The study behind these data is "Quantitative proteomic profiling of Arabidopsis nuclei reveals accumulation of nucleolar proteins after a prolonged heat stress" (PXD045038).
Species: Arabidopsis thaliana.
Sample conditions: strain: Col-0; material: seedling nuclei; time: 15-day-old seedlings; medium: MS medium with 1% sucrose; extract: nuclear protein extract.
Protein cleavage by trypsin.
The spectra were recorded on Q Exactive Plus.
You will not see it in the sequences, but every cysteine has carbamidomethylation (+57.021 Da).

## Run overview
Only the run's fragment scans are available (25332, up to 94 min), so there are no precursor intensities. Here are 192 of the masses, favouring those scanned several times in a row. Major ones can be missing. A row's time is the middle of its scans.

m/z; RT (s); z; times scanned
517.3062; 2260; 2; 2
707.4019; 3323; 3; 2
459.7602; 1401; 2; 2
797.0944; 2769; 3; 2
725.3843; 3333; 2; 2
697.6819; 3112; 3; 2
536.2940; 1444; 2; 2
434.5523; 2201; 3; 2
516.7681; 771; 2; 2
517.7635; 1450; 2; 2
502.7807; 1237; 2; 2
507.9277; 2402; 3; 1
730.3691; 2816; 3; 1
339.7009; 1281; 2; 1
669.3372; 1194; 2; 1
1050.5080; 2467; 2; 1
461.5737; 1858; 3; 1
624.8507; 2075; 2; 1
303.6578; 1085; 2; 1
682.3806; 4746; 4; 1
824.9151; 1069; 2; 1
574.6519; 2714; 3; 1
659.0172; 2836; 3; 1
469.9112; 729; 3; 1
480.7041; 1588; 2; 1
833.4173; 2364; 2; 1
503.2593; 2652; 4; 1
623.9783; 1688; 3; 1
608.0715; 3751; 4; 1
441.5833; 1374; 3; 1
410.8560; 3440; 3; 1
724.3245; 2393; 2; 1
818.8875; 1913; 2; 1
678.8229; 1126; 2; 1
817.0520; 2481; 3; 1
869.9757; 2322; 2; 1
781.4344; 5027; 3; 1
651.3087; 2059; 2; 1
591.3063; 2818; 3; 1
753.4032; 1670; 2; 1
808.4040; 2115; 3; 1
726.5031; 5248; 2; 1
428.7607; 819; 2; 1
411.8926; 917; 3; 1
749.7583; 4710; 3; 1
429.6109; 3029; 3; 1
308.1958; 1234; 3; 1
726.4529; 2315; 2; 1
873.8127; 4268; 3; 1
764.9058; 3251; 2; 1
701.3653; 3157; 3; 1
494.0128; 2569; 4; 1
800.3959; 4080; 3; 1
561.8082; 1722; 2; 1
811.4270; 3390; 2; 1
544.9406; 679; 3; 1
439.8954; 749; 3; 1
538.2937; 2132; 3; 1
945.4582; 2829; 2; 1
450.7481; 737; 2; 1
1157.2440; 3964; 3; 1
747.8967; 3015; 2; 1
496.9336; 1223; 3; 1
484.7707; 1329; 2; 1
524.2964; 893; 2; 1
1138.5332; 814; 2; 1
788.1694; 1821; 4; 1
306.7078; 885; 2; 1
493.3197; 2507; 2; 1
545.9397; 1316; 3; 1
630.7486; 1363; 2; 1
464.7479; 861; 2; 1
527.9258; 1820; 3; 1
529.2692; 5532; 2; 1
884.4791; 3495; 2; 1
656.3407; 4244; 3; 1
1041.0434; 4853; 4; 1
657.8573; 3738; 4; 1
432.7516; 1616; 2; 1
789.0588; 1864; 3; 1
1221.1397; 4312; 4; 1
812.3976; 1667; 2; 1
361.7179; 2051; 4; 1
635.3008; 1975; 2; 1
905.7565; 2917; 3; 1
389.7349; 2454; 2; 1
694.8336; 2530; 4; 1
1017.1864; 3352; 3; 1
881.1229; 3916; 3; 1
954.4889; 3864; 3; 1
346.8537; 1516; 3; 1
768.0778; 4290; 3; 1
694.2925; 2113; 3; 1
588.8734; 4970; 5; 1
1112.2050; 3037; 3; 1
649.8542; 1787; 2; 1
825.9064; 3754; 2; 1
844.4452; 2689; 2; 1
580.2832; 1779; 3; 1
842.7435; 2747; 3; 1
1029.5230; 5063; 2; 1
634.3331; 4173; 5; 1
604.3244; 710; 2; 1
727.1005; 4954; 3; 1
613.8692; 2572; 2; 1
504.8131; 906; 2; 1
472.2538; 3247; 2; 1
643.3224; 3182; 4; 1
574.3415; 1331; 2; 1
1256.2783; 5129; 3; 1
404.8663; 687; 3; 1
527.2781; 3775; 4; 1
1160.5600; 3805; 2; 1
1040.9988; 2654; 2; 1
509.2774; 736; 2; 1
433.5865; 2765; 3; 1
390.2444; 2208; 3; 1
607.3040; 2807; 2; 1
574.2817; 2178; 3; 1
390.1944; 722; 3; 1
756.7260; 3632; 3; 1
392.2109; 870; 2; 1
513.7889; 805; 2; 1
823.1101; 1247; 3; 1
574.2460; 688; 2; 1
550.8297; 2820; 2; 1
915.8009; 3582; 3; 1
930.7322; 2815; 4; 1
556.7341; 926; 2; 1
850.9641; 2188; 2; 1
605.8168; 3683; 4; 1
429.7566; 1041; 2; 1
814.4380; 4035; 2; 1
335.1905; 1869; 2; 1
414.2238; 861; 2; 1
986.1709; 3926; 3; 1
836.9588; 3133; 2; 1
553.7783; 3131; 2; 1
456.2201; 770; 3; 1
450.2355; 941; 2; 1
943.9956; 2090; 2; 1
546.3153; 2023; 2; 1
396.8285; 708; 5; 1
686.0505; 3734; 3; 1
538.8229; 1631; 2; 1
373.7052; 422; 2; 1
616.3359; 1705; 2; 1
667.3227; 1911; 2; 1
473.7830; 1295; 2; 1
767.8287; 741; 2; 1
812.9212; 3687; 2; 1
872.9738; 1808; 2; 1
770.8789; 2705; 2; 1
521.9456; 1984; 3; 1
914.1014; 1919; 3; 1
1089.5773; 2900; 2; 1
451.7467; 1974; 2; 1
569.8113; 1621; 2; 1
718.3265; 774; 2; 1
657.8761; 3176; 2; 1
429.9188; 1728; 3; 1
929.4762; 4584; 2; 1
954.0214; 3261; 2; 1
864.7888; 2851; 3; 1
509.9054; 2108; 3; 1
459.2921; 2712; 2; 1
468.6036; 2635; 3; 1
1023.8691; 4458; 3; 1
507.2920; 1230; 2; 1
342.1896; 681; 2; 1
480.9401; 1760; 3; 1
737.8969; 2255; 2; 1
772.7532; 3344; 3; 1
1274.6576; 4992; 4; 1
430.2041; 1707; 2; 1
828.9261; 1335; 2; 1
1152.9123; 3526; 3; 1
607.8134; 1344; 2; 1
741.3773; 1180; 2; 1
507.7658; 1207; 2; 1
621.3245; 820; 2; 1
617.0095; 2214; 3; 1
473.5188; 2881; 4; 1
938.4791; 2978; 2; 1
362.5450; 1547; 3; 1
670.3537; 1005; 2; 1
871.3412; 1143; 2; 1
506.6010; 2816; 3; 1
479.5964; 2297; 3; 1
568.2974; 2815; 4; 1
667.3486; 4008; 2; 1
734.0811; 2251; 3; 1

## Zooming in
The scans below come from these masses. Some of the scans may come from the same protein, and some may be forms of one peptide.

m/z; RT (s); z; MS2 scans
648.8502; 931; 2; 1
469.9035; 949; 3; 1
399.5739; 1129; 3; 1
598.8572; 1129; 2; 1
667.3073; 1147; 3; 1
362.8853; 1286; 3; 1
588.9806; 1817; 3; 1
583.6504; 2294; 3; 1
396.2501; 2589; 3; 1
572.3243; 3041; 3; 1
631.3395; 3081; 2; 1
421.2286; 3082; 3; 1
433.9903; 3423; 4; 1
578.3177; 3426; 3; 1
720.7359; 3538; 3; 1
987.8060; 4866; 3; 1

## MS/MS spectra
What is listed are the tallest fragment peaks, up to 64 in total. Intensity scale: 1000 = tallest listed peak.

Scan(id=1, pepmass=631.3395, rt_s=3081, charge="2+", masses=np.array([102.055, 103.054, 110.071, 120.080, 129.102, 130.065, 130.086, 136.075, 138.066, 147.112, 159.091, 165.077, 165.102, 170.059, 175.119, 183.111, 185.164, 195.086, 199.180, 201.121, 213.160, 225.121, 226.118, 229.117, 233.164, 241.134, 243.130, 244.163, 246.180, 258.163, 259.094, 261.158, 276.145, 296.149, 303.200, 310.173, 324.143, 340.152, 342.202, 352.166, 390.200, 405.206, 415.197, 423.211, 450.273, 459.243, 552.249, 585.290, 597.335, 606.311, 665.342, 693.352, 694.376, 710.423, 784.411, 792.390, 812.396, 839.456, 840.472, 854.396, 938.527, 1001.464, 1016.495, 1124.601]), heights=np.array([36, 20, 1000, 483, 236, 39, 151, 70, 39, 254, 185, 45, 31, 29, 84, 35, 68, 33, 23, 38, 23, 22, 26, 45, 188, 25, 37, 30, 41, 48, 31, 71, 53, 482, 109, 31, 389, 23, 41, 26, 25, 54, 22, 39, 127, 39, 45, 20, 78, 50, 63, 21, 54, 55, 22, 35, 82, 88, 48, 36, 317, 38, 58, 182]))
Leading candidate: HWVELFFGVK, probability 0.99
Matched peaks: imm. E (102.06), imm. H (110.07), imm. F (120.08), y1-H2O (129.10), y1-NH3 (130.09), y1 (147.11), imm. W (159.09), VE-CO internal (201.12), EL-H2O internal (225.12), VE internal (229.12), LF-CO internal (233.16), EL internal (243.13), y2 (246.18), LF internal (261.16), a2 (296.15), y3 (303.20), b2 (324.14), VEL internal (342.20), ELF internal (390.20), b3-H2O (405.21), WVE internal (415.20), b3 (423.21), y4 (450.27), b4 (552.25), y5 (597.34), b5 (665.34), y6 (710.42), a6 (784.41), b6 (812.40), y7 (839.46), y8 (938.53), b8 (1016.50), y9 (1124.60)

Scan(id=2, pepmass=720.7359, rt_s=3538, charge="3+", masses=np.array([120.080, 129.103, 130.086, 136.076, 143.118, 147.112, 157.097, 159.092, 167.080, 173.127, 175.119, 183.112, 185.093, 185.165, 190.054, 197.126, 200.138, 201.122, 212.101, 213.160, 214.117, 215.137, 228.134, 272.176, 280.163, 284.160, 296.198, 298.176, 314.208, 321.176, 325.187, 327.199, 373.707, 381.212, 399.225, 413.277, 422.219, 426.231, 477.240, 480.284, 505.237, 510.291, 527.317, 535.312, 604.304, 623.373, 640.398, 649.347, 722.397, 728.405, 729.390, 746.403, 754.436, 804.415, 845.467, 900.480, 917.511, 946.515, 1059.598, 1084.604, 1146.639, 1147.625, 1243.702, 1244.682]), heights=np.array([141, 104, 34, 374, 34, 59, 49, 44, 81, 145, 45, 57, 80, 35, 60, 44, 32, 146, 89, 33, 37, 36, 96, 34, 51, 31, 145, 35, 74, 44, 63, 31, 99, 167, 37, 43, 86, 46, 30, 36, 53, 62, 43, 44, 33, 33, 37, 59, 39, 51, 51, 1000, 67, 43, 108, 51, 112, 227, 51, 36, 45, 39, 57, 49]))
Leading candidate: ISLVNLNYPSITVPNLTSSK, probability 0.99
Matched peaks: y1-H2O (129.10), y1-NH3 (130.09), imm. Y (136.08), y1 (147.11), PS-CO internal (157.10), PS-H2O internal (167.08), a2 (173.13), b2-H2O (183.11), PS internal (185.09), LV-CO internal (185.17), VP internal (197.13), NL-CO internal (200.14), b2 (201.12), PN internal (212.10), LV internal (213.16), VN internal (214.12), IT internal (215.14), NL internal (228.13), PSI-H2O internal (280.16), b3-H2O (296.20), PSI internal (298.18), b3 (314.21), y3 (321.18), PNL internal (325.19), y7++ (373.71), PSIT internal (399.23), b4 (413.28), y4 (422.22), PNLT internal (426.23), NLNY internal (505.24), b5-NH3 (510.29), b5 (527.32), y5 (535.31), b6-NH3 (623.37), b6 (640.40), y6 (649.35), y7-H2O (728.41), y7-NH3 (729.39), y7 (746.40), b7 (754.44), y8 (845.47), b8-NH3 (900.48), b8 (917.51), y9 (946.52), y10 (1059.60), y11 (1146.64), y12 (1243.70)

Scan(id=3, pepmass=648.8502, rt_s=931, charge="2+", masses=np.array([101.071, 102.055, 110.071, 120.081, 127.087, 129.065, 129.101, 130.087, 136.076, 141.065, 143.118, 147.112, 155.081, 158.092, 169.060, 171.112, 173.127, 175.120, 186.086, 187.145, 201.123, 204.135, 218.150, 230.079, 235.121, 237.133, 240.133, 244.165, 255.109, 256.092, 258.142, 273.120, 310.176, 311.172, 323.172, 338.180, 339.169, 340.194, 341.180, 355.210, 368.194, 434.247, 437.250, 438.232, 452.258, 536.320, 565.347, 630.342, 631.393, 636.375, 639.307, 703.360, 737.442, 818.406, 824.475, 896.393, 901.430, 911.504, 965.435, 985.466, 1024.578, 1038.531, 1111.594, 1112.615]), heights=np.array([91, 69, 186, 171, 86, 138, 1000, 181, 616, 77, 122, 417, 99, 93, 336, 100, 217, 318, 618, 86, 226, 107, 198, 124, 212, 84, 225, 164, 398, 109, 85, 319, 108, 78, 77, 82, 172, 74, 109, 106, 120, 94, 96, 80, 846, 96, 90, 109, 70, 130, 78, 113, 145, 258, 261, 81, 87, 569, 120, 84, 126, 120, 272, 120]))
Leading candidate: GQSLSSTALPHAK, probability 0.99
Matched peaks: imm. Q (101.07), imm. H (110.07), y1-H2O (129.10), y1-NH3 (130.09), y1 (147.11), a2 (158.09), b2-NH3 (169.06), b2 (186.09), y2-NH3 (201.12), y2 (218.15), PH internal (235.12), b3-H2O (255.11), b3-NH3 (256.09), b3 (273.12), y3-NH3 (338.18), y3 (355.21), b4-H2O (368.19), y4-H2O (434.25), y4 (452.26), y5 (565.35), y6 (636.38), y7 (737.44), y8 (824.48), y9 (911.50), y10 (1024.58), y11 (1111.59)

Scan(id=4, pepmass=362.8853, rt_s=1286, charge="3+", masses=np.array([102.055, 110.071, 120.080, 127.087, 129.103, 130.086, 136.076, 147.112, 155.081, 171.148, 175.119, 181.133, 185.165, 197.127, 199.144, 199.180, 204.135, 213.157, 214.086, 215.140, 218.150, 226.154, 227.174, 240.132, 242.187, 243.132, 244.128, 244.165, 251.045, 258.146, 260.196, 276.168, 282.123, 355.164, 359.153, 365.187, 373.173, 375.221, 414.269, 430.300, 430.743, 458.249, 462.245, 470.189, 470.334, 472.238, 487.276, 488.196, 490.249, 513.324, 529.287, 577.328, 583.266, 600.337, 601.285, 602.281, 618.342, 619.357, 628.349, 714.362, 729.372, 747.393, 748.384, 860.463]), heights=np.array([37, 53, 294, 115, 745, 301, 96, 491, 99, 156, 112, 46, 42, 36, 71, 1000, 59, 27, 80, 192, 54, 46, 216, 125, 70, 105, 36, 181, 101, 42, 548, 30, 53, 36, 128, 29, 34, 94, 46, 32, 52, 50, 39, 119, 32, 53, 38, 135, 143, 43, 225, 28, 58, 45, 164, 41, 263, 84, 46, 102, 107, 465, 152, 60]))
Leading candidate: LLIEKDDLK, probability 0.99
Matched peaks: imm. E (102.06), y1-H2O (129.10), y1-NH3 (130.09), y1 (147.11), a2 (199.18), IE-CO internal (215.14), b2 (227.17), y2-H2O (242.19), IE internal (243.13), KD internal (244.13), y2 (260.20), KDD internal (359.15), y6-H2O++ (365.19), y3 (375.22), y7++ (430.74), y4-H2O (472.24), y8++ (487.28), EKDD internal (488.20), y4 (490.25), y5-H2O (600.34), y5 (618.34), y6-H2O (729.37), y6 (747.39), y7 (860.46)

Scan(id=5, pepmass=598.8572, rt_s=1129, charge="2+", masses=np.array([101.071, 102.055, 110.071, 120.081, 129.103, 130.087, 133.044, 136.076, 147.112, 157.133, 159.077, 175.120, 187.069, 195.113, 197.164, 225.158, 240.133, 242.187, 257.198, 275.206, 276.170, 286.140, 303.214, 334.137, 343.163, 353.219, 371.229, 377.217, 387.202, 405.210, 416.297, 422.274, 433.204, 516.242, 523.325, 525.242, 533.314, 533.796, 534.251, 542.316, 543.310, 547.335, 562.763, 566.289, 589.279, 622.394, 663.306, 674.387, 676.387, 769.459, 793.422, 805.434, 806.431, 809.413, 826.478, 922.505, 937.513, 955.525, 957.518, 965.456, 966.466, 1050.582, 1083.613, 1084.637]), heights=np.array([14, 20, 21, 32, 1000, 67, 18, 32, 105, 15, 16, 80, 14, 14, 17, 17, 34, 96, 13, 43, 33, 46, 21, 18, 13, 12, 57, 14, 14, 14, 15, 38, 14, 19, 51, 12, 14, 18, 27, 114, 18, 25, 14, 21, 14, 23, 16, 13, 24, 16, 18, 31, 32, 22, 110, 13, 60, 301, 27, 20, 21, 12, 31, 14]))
Leading candidate: IKEGFVTFKK, probability 0.99
Matched peaks: imm. E (102.06), imm. F (120.08), y1-H2O (129.10), y1-NH3 (130.09), y1 (147.11), b2-NH3 (225.16), b2 (242.19), y2-H2O (257.20), y2 (275.21), b3-H2O (353.22), b3 (371.23), TFK internal (377.22), y3 (422.27), y4 (523.33), y9-H2O++ (533.31), y9-NH3++ (533.80), y9++ (542.32), y5 (622.39), b6 (674.39), y6 (769.46), y7 (826.48), b8 (922.51), y8-H2O (937.51), y8 (955.53), b9 (1050.58), y9 (1083.61)

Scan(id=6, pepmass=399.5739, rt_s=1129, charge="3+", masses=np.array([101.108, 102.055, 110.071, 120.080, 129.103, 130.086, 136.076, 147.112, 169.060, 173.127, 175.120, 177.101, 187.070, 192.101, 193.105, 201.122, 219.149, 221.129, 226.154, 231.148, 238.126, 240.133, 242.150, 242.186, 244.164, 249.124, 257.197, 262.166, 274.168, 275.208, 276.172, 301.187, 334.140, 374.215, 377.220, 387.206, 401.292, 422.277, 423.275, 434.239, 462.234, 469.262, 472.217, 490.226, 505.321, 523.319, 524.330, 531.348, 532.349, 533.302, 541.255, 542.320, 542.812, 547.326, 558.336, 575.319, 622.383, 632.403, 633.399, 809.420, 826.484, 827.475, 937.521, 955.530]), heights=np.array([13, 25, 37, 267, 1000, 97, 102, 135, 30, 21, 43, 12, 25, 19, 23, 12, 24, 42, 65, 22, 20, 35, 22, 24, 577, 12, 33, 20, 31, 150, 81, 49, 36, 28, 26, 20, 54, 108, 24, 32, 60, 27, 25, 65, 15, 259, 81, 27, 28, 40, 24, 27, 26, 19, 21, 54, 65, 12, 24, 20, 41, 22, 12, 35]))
Same neutral mass as scan 5, in a different charge state and at about the same time. Recurring here: that scan's y1, y2, y3, y4, y5, y7, y8 and y9++.
Leading candidate: IKEGFVTFKK, probability 0.99
Matched peaks: imm. K (101.11), imm. E (102.06), imm. F (120.08), y1-H2O (129.10), y1-NH3 (130.09), y1 (147.11), b2 (242.19), y2-H2O (257.20), y4++ (262.17), y2 (275.21), EGF internal (334.14), TFK internal (377.22), y3 (422.28), KEGF internal (462.23), y8-H2O++ (469.26), y4-H2O (505.32), y4 (523.32), y9-H2O++ (533.30), y9++ (542.32), a5 (547.33), b5 (575.32), y5 (622.38), y7 (826.48), y8-H2O (937.52), y8 (955.53)

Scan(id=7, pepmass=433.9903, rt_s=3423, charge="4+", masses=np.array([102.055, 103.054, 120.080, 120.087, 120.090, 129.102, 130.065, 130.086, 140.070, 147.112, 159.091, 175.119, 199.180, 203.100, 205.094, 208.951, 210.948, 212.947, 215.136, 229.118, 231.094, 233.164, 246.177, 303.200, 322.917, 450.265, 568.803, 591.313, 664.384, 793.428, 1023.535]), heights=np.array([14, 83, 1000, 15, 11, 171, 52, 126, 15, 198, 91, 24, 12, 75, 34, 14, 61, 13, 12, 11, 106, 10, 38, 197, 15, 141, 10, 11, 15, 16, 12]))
Compared with scan 1, the neutral mass is about 471.27 Da heavier. The peaks in common include that scan's y1, y2, y3 and y4. Shifted by that mass: scan 1's b4 to 1023.54 (b8 here).
Leading candidate: TEIKHWVELFFGVK, probability 0.99
Matched peaks: imm. E (102.06), imm. F (120.08), y1-H2O (129.10), y1-NH3 (130.09), y1 (147.11), imm. W (159.09), a2 (203.10), FG internal (205.09), VE internal (229.12), b2 (231.09), y2 (246.18), y3 (303.20), y4 (450.27), b9++ (568.80), b5-H2O (591.31), b8 (1023.54)

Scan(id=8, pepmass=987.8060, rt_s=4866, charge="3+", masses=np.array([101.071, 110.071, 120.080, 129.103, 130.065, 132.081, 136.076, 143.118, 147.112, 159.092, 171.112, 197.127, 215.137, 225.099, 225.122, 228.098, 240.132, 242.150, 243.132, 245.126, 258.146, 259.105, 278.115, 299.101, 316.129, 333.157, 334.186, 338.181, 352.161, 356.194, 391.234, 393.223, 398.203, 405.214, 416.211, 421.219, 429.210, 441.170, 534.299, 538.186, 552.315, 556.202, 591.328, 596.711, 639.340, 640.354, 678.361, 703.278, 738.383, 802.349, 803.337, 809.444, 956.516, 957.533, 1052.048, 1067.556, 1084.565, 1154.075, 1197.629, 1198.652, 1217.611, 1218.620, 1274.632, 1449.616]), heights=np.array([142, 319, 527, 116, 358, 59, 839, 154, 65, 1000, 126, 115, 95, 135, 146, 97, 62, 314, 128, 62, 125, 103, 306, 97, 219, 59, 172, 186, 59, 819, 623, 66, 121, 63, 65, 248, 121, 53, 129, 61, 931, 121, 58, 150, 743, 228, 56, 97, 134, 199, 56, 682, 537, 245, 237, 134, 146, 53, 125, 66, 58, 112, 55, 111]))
Leading candidate: GGYYDFVNGSFELWELQFGISPVHSI, probability 0.90
Matched peaks: imm. Q (101.07), imm. H (110.07), imm. F (120.08), imm. Y (136.08), GI-CO internal (143.12), imm. W (159.09), GI internal (171.11), PV internal (197.13), EL-CO internal (215.14), HS internal (225.10), EL-H2O internal (225.12), GIS-H2O internal (240.13), LQ internal (242.15), EL internal (243.13), GIS internal (258.15), NGS internal (259.11), b3 (278.12), WE internal (316.13), QFG internal (333.16), PVH internal (334.19), y3-H2O (338.18), y3 (356.19), FGIS internal (405.21), SPVH internal (421.22), ELW internal (429.21), b4 (441.17), y5-H2O (534.30), b5-H2O (538.19), y5 (552.32), b5 (556.20), y6 (639.34), b6 (703.28), b7 (802.35), y8 (809.44), y9 (956.52), y10-NH3 (1067.56), y10 (1084.57), b13 (1449.62)

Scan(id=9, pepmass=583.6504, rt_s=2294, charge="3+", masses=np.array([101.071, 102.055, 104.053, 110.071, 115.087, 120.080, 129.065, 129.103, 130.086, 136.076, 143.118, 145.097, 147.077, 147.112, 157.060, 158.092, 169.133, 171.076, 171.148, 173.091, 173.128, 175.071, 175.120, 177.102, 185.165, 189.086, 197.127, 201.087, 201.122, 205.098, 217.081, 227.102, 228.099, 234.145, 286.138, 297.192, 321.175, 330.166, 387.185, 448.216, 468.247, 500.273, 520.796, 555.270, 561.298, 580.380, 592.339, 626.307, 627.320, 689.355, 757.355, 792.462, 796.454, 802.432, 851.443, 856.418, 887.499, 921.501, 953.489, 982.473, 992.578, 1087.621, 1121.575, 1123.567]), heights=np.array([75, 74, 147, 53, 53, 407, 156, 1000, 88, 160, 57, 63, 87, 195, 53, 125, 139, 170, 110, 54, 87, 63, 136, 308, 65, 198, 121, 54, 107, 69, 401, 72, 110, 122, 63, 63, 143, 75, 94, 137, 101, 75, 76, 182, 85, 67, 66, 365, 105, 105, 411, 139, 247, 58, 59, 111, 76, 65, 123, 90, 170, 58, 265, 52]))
Leading candidate: TDLGLKPAPVMASFSSK, probability 0.99
Matched peaks: imm. M (104.05), imm. F (120.08), y1-H2O (129.10), y1-NH3 (130.09), SS-CO internal (147.08), y1 (147.11), SS-H2O internal (157.06), PV-CO internal (169.13), SS internal (175.07), a2 (189.09), PV internal (197.13), b2 (217.08), y2 (234.15), DLG internal (286.14), KPA internal (297.19), y3 (321.18), b3 (330.17), b4 (387.19), y4 (468.25), b5 (500.27), y5 (555.27), y11++ (561.30), y6 (626.31), y7 (757.36), b8 (796.45), y8 (856.42), y9 (953.49), b10 (992.58), y11 (1121.58)

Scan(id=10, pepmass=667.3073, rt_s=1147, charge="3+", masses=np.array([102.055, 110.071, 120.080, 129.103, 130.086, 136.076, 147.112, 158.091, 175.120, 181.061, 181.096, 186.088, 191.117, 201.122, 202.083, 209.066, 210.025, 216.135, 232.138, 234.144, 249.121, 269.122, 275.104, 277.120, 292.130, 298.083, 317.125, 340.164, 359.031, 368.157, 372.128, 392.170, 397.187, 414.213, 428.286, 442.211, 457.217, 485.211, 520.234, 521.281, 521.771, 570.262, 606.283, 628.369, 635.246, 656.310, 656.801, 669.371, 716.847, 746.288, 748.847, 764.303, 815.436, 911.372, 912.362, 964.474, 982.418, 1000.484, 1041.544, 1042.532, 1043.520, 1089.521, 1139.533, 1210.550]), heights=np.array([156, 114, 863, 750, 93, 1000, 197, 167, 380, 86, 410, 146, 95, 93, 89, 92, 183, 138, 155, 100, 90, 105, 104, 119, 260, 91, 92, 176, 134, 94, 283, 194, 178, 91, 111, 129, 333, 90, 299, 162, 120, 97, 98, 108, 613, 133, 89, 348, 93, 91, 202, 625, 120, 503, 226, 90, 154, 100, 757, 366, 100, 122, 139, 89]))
Leading candidate: SKVLAESESSAFEDQCGR, probability 0.99
Matched peaks: imm. E (102.06), imm. F (120.08), y1-NH3 (158.09), y1 (175.12), b2 (216.14), y2 (232.14), y3 (392.17), b8-NH3++ (414.21), b4 (428.29), y4 (520.23), b6 (628.37), y5 (635.25), y6-H2O (746.29), y6 (764.30), y7 (911.37), y8 (982.42), b10-H2O (1000.48), b11 (1089.52)

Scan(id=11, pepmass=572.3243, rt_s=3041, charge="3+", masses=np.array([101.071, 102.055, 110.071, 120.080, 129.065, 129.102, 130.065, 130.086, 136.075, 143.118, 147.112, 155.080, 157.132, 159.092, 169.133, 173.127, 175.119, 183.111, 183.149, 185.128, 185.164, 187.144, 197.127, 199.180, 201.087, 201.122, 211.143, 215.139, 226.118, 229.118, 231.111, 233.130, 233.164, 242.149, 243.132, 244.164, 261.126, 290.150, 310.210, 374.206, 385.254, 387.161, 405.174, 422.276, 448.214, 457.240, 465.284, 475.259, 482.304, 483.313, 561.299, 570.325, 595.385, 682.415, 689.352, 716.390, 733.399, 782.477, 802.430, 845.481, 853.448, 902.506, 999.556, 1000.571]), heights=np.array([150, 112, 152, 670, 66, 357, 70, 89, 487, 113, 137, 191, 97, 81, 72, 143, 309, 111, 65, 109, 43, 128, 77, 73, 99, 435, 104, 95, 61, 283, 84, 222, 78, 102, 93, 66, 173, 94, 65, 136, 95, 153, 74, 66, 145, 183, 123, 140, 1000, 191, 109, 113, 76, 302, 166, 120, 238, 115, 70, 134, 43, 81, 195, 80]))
Leading candidate: M[Oxidation]IITLQPGYSIPPLR, probability 0.99
Matched peaks: imm. Q (101.07), imm. Y (136.08), y1 (175.12), b2-CH4SO (197.13), a2 (233.13), b2 (261.13), b3-CH4SO (310.21), b3 (374.21), y3 (385.25), PGYS internal (405.17), b4-H2O (457.24), y4-NH3 (465.28), b4 (475.26), y4 (482.30), b5-H2O (570.33), y5 (595.39), y6 (682.42), b6 (716.39), y7 (845.48), b8-NH3 (853.45), y8 (902.51), y9 (999.56)

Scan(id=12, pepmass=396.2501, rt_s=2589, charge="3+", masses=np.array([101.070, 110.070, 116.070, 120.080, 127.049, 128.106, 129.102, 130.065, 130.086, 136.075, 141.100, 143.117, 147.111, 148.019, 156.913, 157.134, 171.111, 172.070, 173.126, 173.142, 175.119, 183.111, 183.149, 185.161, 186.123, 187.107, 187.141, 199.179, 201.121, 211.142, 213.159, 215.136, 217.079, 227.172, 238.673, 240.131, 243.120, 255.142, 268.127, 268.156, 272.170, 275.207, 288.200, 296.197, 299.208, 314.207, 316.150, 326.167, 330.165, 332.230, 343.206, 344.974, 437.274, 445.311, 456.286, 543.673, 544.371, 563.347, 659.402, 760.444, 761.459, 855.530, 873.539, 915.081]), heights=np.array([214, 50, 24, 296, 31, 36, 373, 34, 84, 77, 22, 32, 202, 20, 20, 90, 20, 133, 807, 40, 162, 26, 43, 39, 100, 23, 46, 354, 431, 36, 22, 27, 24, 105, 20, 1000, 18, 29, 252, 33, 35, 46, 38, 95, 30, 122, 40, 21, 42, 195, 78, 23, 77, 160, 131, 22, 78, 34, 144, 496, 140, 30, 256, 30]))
Leading candidate: LSLLTDVLGKK, probability 0.99
Matched peaks: y1-H2O (129.10), y1-NH3 (130.09), LG-CO internal (143.12), y1 (147.11), LG internal (171.11), a2 (173.13), b2-H2O (183.11), GK internal (186.12), LL-CO internal (199.18), b2 (201.12), VL internal (213.16), TD internal (217.08), LL internal (227.17), y2 (275.21), b3-H2O (296.20), LGK internal (299.21), b3 (314.21), TDV internal (316.15), LTD internal (330.17), y3 (332.23), y8++ (437.27), y4 (445.31), y5 (544.37), y6 (659.40), y7 (760.44), b8 (855.53), y8 (873.54)

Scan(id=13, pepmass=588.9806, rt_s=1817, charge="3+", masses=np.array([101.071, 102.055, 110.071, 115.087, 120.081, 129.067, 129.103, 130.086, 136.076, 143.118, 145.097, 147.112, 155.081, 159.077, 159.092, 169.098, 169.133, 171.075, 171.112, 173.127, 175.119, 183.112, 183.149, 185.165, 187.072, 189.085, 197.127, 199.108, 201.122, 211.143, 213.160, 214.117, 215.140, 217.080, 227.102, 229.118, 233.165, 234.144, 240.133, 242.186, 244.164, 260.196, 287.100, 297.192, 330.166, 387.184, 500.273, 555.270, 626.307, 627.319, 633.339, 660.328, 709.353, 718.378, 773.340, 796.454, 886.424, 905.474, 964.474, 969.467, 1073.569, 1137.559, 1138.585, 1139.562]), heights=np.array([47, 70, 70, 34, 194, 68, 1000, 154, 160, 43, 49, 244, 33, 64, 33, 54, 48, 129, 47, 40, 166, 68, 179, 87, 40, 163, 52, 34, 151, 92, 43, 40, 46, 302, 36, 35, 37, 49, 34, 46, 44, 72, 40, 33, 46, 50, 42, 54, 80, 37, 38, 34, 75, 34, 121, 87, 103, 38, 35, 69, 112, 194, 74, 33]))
Compared with scan 9, this peptide measures about 15.99 Da heavier. The peaks in common include scan 9's b3, b4, b5, b8, y1, y2, y5 and y6. Shifted by that mass: that scan's y7 to 773.34, y9 to 969.47, y11 to 1137.56.
Leading candidate: TDLGLKPAPVM[Oxidation]ASFSSK, probability 0.99
Matched peaks: imm. F (120.08), y1-H2O (129.10), y1-NH3 (130.09), y1 (147.11), a2 (189.09), b2 (217.08), y2 (234.14), KPA internal (297.19), b3 (330.17), b4 (387.18), b5 (500.27), y5 (555.27), y6 (626.31), y12++ (633.34), y14++ (718.38), y7 (773.34), b8 (796.45), y9-CH4SO (905.47), y9 (969.47), y11 (1137.56)

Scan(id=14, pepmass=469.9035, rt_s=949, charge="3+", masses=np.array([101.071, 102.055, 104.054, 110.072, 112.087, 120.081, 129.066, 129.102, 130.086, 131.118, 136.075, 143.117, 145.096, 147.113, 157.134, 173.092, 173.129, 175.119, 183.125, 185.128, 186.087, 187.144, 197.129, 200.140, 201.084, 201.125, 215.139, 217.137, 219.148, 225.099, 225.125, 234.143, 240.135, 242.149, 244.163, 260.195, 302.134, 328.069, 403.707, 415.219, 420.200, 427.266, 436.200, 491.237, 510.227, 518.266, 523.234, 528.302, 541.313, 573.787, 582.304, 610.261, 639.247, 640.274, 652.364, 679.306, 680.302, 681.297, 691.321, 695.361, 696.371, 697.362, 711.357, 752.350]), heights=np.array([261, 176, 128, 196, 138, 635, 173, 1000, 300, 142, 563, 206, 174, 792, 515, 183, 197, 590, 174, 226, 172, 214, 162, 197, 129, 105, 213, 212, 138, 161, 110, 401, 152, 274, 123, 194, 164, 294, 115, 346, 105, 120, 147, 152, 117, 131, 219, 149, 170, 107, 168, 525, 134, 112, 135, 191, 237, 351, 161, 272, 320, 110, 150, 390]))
Leading candidate: ITAELQAASSSDSK, probability 0.99
Matched peaks: imm. Q (101.07), imm. E (102.06), y1-H2O (129.10), y1-NH3 (130.09), y1 (147.11), a2 (187.14), b2-H2O (197.13), b2 (215.14), y2 (234.14), TAE internal (302.13), b4 (415.22), y4 (436.20), y5 (523.23), b5 (528.30), y6 (610.26), y7 (681.30), y8 (752.35)

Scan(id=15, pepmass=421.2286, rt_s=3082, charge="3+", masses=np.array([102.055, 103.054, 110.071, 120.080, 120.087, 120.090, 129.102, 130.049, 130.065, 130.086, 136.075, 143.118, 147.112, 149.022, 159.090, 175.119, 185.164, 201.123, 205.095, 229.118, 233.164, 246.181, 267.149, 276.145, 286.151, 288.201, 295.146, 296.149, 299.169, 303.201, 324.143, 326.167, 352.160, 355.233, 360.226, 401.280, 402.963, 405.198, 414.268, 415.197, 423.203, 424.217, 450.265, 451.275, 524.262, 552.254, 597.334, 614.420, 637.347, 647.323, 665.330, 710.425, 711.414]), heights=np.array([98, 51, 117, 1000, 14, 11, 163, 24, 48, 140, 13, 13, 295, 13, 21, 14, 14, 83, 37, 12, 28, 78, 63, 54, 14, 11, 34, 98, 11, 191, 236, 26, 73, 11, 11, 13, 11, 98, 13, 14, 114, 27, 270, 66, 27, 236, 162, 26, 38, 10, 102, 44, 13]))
The same neutral mass as scan 1, at another charge and at about the same time. The peaks in common include that scan's b4, b5, y1, y2, y3, y4, y5 and y6.
Leading candidate: HWVELFFGVK, probability 0.99
Matched peaks: imm. E (102.06), imm. H (110.07), imm. F (120.08), y1-H2O (129.10), y1-NH3 (130.09), y1 (147.11), imm. W (159.09), VE-CO internal (201.12), FG internal (205.10), VE internal (229.12), y2 (246.18), WV internal (286.15), a2 (296.15), y5++ (299.17), y3 (303.20), b2 (324.14), FFG internal (352.16), b3-H2O (405.20), WVE internal (415.20), b3 (423.20), y4 (450.27), a4 (524.26), b4 (552.25), y5 (597.33), b5-H2O (647.32), b5 (665.33), y6 (710.43)

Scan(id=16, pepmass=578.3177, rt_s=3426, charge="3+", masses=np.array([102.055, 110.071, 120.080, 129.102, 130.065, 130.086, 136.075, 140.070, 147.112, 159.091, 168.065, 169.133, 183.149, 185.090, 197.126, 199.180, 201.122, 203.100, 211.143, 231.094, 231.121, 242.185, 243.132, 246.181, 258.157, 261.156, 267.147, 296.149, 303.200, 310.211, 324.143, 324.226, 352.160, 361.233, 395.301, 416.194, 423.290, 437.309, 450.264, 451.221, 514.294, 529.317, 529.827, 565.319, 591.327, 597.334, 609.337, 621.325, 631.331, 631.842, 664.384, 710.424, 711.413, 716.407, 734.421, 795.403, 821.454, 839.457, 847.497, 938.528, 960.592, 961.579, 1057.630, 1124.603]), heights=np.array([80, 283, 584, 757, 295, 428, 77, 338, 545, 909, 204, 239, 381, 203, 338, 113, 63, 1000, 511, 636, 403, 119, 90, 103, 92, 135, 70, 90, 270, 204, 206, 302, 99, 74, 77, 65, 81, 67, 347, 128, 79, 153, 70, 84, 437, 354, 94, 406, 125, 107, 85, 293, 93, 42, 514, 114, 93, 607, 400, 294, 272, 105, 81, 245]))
Same neutral mass as scan 7, at another charge and at about the same time. Shared peaks include scan 7's b2, y1, y2, y3 and y4.
Leading candidate: TEIKHWVELFFGVK, probability 0.99
Matched peaks: imm. E (102.06), imm. H (110.07), imm. F (120.08), y1-H2O (129.10), y1-NH3 (130.09), y1 (147.11), imm. W (159.09), a2 (203.10), b2 (231.09), IK internal (242.19), EI internal (243.13), y2 (246.18), LF internal (261.16), HW-CO internal (296.15), y3 (303.20), HW internal (324.14), FFG internal (352.16), y4 (450.26), IKHW internal (565.32), b5-H2O (591.33), y5 (597.33), b5 (609.34), y10++ (631.33), y6 (710.42), b6 (795.40), y7-H2O (821.45), y7 (839.46), y8 (938.53), y9 (1124.60)

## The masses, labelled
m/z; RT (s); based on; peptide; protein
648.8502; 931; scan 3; GQSLSSTALPHAK; AIR3
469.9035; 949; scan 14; ITAELQAASSSDSK; BCA2
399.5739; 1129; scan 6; IKEGFVTFKK; BCA2
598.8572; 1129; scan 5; IKEGFVTFKK; BCA2
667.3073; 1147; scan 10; SKVLAESESSAFEDQCGR; BCA2
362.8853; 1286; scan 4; LLIEKDDLK; BCA2
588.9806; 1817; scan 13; TDLGLKPAPVM[Oxidation]ASFSSK; AIR3
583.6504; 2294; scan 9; TDLGLKPAPVMASFSSK; AIR3
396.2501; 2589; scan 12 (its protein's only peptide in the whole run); LSLLTDVLGKK; IWS1 (rests on one peptide)
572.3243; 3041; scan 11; M[Oxidation]IITLQPGYSIPPLR; rpl23-A
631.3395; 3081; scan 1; HWVELFFGVK; rpl23-A
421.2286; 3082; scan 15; HWVELFFGVK; rpl23-A
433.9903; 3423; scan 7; TEIKHWVELFFGVK; rpl23-A
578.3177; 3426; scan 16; TEIKHWVELFFGVK; rpl23-A
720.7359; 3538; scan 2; ISLVNLNYPSITVPNLTSSK; AIR3
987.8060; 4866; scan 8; GGYYDFVNGSFELWELQFGISPVHSI; BCA2

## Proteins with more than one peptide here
- Scans 1, 7, 11, 15 and 16: 3 peptides of Large ribosomal subunit protein uL23cz/uL23cy (rpl23-A, P61845). These scans cover residues 33-46 and 75-89 of its 93 residues.
- Scans 2, 3, 9 and 13: 3 peptides of Subtilisin-like protease SBT5.3 (AIR3, Q9ZSP5). These scans cover residues 370-382, 495-511 and 670-689 of its 772 residues.
- Scans 4, 5, 6, 8, 10 and 14: 5 peptides of Beta carbonic anhydrase 2, chloroplastic (BCA2, P42737). These scans cover residues 88-96, 106-119, 127-136, 257-274 and 306-331 of its 331 residues.